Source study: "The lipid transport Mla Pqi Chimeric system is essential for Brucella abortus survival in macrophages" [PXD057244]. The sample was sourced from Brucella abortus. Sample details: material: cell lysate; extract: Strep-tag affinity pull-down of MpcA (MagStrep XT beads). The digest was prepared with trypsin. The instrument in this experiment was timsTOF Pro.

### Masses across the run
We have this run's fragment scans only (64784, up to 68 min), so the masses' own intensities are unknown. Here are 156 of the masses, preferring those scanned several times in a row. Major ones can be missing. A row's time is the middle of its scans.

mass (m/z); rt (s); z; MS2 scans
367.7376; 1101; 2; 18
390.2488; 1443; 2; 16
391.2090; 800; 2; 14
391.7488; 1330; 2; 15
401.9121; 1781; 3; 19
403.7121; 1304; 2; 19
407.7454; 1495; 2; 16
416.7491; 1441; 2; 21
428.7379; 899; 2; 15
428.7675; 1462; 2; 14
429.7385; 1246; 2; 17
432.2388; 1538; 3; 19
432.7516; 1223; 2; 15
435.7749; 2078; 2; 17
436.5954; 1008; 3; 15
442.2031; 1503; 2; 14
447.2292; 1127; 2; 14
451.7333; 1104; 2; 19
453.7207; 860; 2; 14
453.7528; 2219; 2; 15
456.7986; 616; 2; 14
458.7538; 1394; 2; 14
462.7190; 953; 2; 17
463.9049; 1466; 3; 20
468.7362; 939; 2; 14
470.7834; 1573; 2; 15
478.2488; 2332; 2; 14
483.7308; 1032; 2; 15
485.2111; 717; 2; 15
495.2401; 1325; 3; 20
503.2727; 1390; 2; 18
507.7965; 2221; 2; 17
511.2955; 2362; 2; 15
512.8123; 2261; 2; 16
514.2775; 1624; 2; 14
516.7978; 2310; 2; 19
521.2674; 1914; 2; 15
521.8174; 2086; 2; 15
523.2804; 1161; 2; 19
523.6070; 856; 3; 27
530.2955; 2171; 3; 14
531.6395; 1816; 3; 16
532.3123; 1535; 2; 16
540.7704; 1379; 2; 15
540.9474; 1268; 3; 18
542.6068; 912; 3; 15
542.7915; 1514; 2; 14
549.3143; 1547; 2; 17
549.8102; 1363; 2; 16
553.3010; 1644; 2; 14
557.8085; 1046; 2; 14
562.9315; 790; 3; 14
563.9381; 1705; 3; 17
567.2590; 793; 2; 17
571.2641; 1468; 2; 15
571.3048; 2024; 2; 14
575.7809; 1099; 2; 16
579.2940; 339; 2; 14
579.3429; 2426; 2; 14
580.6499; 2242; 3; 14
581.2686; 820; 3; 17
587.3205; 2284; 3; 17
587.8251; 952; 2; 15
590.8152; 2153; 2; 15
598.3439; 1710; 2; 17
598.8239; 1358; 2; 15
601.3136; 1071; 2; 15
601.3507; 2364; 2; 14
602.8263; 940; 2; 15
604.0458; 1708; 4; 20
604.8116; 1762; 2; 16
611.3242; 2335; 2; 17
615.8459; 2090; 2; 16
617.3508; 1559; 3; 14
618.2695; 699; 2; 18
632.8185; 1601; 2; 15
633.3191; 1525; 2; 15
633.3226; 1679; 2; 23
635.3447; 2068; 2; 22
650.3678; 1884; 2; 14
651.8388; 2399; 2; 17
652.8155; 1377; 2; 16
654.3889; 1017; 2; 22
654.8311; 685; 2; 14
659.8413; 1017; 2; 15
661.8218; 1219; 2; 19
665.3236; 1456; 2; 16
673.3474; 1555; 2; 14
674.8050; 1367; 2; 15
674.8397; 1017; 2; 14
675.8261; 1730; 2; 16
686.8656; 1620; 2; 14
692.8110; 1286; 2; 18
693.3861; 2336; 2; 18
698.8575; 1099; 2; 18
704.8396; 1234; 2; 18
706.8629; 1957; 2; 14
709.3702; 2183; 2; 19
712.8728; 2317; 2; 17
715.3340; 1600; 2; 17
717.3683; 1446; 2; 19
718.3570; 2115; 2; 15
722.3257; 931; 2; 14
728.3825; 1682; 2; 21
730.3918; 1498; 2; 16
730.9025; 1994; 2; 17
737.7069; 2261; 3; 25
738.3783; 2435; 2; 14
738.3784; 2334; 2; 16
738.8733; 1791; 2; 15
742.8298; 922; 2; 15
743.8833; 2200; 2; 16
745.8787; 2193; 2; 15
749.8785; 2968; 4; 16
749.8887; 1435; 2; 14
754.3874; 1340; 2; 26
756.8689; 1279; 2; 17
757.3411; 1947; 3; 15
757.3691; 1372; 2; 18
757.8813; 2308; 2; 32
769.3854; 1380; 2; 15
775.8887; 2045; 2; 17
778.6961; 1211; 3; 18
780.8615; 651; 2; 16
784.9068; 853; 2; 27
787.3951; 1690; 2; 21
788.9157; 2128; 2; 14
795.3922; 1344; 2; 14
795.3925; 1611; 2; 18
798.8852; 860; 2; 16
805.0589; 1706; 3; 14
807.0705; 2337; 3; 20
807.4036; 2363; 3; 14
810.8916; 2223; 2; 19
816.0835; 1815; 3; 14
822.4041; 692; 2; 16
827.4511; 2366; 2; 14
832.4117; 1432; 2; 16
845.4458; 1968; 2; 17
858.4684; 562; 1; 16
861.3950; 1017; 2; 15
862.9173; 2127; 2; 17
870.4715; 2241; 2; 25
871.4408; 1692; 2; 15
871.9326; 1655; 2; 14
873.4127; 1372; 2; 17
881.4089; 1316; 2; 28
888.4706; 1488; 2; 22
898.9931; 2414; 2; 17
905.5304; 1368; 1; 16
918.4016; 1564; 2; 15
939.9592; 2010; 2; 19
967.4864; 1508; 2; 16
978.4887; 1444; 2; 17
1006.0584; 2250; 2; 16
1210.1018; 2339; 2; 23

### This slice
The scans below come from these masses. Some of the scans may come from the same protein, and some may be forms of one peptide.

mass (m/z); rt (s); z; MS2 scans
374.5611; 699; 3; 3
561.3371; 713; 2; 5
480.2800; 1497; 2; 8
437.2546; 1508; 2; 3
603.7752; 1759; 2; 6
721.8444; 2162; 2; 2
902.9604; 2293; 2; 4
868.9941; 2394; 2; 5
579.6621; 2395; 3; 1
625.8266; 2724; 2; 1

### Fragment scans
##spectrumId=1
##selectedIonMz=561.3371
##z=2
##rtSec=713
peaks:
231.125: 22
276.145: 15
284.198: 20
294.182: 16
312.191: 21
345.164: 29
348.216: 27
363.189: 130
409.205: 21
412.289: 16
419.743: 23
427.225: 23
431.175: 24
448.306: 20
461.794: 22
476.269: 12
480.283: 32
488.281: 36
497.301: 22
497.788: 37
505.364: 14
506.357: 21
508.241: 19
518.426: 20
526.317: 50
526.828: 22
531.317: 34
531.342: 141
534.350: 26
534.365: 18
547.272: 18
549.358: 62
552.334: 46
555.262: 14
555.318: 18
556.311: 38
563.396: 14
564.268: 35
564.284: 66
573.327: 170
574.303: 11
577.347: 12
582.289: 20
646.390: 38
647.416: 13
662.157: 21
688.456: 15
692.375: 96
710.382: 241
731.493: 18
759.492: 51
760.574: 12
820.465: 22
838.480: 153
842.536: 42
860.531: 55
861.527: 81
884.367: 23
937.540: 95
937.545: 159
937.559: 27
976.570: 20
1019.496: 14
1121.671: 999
Candidate sequences:
  ALVKHPLTDK - 99%
Identified fragments: b3 (284.198), internal-PLT-H2O (294.182), internal-PLT (312.191), y3 (363.189), b4 (412.289), y7++ (419.743), y4 (476.269), b9++ (488.281), b5-H2O (531.342), b5 (549.358), precursor-H2O++ (552.334), y5-H2O (555.318), y5 (573.327), y6-H2O (692.375), y6 (710.382), a7 (731.493), b7 (759.492), y7-H2O (820.465), y7 (838.480), b8-H2O (842.536), b8 (860.531), y8 (937.545), precursor (1121.671)

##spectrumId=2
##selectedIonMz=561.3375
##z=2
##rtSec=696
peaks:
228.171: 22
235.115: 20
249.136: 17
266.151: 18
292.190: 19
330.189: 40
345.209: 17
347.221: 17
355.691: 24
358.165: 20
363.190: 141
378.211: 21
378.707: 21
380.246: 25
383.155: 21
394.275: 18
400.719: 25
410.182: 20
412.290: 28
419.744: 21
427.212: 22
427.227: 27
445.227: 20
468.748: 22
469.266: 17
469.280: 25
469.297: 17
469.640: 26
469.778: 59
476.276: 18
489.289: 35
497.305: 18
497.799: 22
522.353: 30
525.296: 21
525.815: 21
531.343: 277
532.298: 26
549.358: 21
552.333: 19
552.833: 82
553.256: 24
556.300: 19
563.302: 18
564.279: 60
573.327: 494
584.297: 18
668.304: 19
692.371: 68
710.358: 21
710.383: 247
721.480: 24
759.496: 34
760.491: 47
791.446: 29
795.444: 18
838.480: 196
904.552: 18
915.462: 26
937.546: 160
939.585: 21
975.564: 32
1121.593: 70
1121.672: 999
The same precursor as scan 1 and at about the same time. Recurring here: that scan's b7, y3, y4, y5, y6, y7, y7++ and y8.
Candidate sequences:
  ALVKHPLTDK - 99%
Identified fragments: internal-VK (228.171), y6++ (355.691), y3 (363.190), b7++ (380.246), b4-H2O (394.275), b4 (412.290), y7++ (419.744), y8++ (469.280), y4 (476.276), y9++ (525.815), b5-H2O (531.343), b5 (549.358), precursor-H2O++ (552.333), precursor-NH3++ (552.833), y5-NH3 (556.300), y5 (573.327), y6-H2O (692.371), y6 (710.383), b7 (759.496), y7 (838.480), y8 (937.546), b9 (975.564), precursor (1121.672)

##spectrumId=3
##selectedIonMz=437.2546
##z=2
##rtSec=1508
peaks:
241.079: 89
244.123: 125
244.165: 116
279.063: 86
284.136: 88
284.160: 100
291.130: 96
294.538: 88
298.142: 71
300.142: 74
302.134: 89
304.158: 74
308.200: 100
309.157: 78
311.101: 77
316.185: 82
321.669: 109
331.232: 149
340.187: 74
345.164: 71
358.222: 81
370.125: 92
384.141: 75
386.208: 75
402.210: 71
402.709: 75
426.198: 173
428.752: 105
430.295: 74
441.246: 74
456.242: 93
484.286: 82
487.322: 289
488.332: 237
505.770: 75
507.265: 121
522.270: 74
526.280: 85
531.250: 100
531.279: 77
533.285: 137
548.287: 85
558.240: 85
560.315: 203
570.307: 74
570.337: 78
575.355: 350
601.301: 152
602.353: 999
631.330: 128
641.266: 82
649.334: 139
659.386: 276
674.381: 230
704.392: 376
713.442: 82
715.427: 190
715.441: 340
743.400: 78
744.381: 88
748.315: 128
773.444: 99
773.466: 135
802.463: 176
Candidate sequences:
  ASIDGVALK - 99%
Identified fragments: y5++ (244.165), y3 (331.232), y7++ (358.222), b5-H2O (426.198), y4 (430.295), y5 (487.322), y6 (602.353), y7 (715.441), y8 (802.463)

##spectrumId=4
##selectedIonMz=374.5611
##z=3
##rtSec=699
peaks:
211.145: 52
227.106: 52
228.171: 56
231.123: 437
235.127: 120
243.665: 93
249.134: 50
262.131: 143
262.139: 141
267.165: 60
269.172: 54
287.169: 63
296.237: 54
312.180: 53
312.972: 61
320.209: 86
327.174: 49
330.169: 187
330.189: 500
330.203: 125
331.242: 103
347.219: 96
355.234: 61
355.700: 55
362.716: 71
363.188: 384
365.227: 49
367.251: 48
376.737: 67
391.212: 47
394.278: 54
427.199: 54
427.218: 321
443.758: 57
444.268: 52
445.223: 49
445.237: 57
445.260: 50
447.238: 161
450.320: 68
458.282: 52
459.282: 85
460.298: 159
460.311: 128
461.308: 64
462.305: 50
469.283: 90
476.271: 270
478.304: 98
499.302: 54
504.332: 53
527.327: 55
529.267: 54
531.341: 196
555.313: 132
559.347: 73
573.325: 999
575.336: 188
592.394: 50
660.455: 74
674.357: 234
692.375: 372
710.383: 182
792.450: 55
The same neutral mass as scan 2, in a different charge state and at about the same time. Recurring here: that scan's y3, y4, y5, y6, y6++ and y8++.
Candidate sequences:
  ALVKHPLTDK - 99%
Identified fragments: y2 (262.139), y5++ (287.169), internal-LTD (330.169), y6++ (355.700), y3 (363.188), internal-VKH (365.227), b4-H2O (394.278), internal-PLTD (427.218), y8++ (469.283), y4 (476.271), b5-H2O (531.341), y5-H2O (555.313), y5 (573.325), y6-H2O (692.375), y6 (710.383)

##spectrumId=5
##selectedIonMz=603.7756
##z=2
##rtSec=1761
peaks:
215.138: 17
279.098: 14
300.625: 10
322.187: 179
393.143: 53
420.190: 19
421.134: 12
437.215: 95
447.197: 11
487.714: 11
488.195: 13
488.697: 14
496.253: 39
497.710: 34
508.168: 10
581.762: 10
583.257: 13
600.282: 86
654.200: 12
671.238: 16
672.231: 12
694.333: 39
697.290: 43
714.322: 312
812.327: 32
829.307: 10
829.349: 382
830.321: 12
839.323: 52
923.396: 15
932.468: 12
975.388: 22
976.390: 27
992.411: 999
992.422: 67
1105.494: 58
Candidate sequences:
  TIYDNYDFR - 99%
Identified fragments: b2 (215.138), internal-YD (279.098), y2 (322.187), internal-YDN (393.143), y3-NH3 (420.190), y3 (437.215), y7-NH3++ (488.195), y7-NH3++ M+1 (488.697), internal-DNYD (508.168), y4-NH3 (583.257), y4 (600.282), y5-NH3 (697.290), y5 (714.322), y6-NH3 (812.327), y6 (829.349), y7-NH3 (975.388), y7-NH3 M+1 (976.390), y7 (992.411), y8 (1105.494)

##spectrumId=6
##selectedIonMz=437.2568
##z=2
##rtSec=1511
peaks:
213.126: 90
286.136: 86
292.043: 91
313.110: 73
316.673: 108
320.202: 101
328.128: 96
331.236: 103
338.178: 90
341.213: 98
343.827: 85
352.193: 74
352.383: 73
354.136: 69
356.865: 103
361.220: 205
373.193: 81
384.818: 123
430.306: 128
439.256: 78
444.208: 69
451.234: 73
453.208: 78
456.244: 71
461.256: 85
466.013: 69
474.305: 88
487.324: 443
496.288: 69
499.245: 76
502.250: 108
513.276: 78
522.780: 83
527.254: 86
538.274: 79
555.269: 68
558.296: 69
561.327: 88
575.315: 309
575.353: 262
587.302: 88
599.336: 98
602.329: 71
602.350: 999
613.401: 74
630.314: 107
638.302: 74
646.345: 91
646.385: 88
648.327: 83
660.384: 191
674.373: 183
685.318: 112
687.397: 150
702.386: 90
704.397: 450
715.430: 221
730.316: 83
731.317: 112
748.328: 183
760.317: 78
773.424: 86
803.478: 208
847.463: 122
The same precursor as scan 3 and at about the same time. The peaks in common include that scan's y3, y5, y6 and y7.
Candidate sequences:
  ASIDGVALK - 99%
Identified fragments: y3 (331.236), y4 (430.306), b5 (444.208), y5 (487.324), y6 (602.350), y7 (715.430)
Looks chimeric with: GLETLSVR/2 at m/z 437.75, with y3 (361.220), y4 (474.305), y5 (575.353), y6 (704.397)

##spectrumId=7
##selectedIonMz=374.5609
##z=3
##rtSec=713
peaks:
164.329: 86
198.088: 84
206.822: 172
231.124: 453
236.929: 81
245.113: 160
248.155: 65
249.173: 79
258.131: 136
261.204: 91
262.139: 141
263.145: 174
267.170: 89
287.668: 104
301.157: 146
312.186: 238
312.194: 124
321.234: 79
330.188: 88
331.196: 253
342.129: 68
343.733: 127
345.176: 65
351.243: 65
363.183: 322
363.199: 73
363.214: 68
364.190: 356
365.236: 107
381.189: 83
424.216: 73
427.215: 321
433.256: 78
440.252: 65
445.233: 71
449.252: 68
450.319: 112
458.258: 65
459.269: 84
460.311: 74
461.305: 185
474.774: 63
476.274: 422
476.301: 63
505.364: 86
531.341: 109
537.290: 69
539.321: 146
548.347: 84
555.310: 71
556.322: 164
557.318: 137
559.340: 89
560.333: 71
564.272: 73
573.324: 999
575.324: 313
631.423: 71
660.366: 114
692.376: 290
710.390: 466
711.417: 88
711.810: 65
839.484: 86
Same neutral mass as scan 2, at another charge and at about the same time. Shared peaks include scan 2's y3, y4, y5 and y6.
Candidate sequences:
  ALVKHPLTDK - 99%
Identified fragments: y2-NH3 (245.113), y2 (262.139), internal-PLT (312.194), y3-H2O (345.176), y3 (363.183), internal-KHP (363.214), internal-PLTD (427.215), internal-HPLT (449.252), y4-H2O (458.258), y4 (476.274), internal-KHPL (476.301), b5-H2O (531.341), y5-H2O (555.310), y5 (573.324), y6-H2O (692.376), y6 (710.390)

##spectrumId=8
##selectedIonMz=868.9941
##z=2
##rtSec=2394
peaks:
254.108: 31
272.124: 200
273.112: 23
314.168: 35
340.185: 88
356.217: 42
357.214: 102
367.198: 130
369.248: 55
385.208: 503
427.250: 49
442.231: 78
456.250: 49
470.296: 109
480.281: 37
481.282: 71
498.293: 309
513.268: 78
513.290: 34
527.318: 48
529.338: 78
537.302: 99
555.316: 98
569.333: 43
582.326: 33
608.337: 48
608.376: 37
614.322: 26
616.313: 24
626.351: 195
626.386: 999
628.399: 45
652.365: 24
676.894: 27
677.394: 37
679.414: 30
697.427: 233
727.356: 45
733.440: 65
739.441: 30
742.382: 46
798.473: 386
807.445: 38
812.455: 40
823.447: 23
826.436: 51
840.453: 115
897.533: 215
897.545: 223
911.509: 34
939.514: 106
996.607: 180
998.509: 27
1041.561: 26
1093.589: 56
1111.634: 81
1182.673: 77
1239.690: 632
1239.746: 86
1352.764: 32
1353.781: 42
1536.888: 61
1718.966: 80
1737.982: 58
Candidate sequences:
  EAALIGADVVTAPPATLK - 99%
Identified fragments: b3 (272.124), a4 (357.214), b4-H2O (367.198), internal-AALI (369.248), b4 (385.208), a5 (470.296), b5-H2O (480.281), b5 (498.293), a6 (527.318), y5 (529.338), b6-H2O (537.302), b6 (555.316), b7-H2O (608.337), y6-H2O (608.376), b7 (626.351), y6 (626.386), y14++ (676.894), y14++ M+1 (677.394), y7-H2O (679.414), y7 (697.427), y15++ (733.440), y8 (798.473), a9 (812.455), b9 (840.453), y9 (897.545), b10 (939.514), y10 (996.607), b12-H2O (1093.589), y11 (1111.634), y12 (1182.673), y13 (1239.690), y14 (1352.764), y16 (1536.888)

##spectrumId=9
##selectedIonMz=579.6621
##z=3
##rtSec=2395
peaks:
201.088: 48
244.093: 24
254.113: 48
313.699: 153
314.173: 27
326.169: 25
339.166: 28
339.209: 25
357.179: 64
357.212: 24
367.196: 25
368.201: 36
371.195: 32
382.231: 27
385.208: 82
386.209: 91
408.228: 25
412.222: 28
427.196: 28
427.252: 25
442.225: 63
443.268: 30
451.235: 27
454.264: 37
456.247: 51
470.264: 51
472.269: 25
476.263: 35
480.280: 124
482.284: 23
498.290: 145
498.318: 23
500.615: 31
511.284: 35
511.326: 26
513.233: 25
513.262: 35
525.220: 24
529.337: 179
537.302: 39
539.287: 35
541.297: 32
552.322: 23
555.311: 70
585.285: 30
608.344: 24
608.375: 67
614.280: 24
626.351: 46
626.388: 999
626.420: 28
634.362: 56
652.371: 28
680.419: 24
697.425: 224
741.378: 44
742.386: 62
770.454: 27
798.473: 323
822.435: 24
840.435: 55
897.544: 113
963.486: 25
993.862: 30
The same neutral mass as scan 8, at another charge and at about the same time. Shared peaks include scan 8's b6, b7, b9, y5, y6, y7, y8 and y9.
Candidate sequences:
  EAALIGADVVTAPPATLK - 99%
Identified fragments: b2 (201.088), internal-GAD (244.093), b3-H2O (254.113), y6++ (313.699), internal-DVV (314.173), internal-IGAD (357.179), a4 (357.212), b4-H2O (367.196), b4 (385.208), b5-H2O (480.280), b5 (498.290), y5-H2O (511.326), y5 (529.337), b6-H2O (537.302), b6 (555.311), b7-H2O (608.344), y6-H2O (608.375), b7 (626.351), y6 (626.388), y7 (697.425), b8 (741.378), y8 (798.473), b9-H2O (822.435), b9 (840.435), y9 (897.544)

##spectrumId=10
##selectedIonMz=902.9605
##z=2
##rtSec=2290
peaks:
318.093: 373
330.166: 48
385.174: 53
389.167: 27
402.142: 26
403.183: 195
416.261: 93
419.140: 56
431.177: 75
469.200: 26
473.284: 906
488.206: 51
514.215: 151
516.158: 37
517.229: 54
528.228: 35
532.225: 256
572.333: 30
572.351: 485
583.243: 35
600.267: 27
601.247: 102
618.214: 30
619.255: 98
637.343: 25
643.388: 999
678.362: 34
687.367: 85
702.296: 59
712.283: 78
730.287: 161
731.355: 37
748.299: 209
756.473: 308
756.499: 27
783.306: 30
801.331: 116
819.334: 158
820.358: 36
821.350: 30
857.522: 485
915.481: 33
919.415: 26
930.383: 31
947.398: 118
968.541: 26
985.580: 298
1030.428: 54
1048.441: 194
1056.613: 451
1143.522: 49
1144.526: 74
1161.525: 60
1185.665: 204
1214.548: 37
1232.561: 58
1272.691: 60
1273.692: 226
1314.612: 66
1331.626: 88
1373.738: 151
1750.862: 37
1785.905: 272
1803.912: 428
Candidate sequences: unknown
Some peaks fit a peptide that may have been co-isolated: SDDITSEAQTIAVGQLR/2 at m/z 902.46, with b3 (318.093), y3 (416.261), b4 (431.177), y4 (473.284), b5 (532.225), y5 (572.351), b6 (619.255), y6 (643.388), b7 (748.299), y7 (756.473), b8 (819.334), y8 (857.522), b9 (947.398), y9 (985.580), b10 (1048.441), y10 (1056.613), b11 (1161.525), y11 (1185.665), b12 (1232.561), y12 (1272.691), b13 (1331.626), y13 (1373.738)

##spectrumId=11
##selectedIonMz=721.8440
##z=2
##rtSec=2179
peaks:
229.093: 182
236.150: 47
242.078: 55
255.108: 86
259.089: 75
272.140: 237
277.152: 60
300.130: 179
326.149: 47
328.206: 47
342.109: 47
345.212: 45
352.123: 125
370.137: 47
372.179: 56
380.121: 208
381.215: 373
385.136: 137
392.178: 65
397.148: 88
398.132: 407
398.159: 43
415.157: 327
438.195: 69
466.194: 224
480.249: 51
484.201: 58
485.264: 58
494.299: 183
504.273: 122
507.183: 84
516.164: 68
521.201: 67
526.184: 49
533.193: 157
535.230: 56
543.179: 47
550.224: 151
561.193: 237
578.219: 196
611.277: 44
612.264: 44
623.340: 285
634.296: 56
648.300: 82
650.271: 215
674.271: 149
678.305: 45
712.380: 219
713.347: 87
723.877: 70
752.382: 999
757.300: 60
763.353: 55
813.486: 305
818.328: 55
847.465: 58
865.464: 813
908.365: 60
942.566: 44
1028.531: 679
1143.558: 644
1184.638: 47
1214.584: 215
Candidate sequences: unidentified

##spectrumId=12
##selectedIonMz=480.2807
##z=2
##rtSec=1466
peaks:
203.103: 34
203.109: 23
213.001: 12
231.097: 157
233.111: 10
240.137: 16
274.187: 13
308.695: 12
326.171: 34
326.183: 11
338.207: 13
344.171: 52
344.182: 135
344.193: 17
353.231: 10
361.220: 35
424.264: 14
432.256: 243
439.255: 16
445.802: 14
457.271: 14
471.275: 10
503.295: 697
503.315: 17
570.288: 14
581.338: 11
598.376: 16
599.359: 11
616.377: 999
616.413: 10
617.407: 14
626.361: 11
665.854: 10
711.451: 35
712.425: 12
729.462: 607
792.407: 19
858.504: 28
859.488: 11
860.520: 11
Candidate sequences:
  TEILAASVR - 99%
Identified fragments: a2 (203.103), b2 (231.097), y2 (274.187), y6++ (308.695), b3-H2O (326.171), b3 (344.182), y3-NH3 (344.193), y3 (361.220), y4 (432.256), b4-H2O (439.255), b4 (457.271), precursor-H2O++ (471.275), y5 (503.295), y6-NH3 (599.359), y6 (616.377), y7-H2O (711.451), y7 (729.462), y8 (858.504)

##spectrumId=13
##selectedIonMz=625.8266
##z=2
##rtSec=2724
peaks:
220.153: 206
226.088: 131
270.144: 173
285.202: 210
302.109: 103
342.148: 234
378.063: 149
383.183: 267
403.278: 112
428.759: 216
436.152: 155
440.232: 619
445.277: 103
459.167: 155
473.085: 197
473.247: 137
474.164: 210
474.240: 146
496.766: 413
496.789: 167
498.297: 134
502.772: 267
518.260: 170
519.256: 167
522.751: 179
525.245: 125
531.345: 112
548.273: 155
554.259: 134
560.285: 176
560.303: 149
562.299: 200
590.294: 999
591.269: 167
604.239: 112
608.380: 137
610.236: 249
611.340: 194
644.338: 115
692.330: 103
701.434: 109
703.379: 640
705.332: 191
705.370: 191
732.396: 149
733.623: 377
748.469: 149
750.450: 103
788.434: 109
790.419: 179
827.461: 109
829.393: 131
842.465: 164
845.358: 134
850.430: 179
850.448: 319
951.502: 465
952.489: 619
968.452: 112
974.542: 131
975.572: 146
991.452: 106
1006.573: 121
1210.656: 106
Candidate sequences:
  GLETFLADWAK - 99%
Identified fragments: y4 (519.256), b5 (548.273), y5 (590.294), y6 (703.379), b7 (732.396), y7 (850.448), y8 (951.502)

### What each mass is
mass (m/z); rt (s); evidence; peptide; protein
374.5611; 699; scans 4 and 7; ALVKHPLTDK; tal
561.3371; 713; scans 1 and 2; ALVKHPLTDK; tal
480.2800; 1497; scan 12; TEILAASVR; tal
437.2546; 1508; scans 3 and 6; ASIDGVALK; Flagellar transcriptional regulator FtcR (F8WJP9)
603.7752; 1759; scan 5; TIYDNYDFR; tal
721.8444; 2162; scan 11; not assigned; -
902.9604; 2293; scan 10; not assigned; -
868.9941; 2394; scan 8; EAALIGADVVTAPPATLK; tal
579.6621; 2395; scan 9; EAALIGADVVTAPPATLK; tal
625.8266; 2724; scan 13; GLETFLADWAK; tal

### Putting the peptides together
- Scans 1, 2, 4, 5, 7, 8, 9, 12 and 13: 5 peptides of Probable transaldolase (tal, Q57B82). These scans cover residues 149-166 and 173-211 of its 217 residues.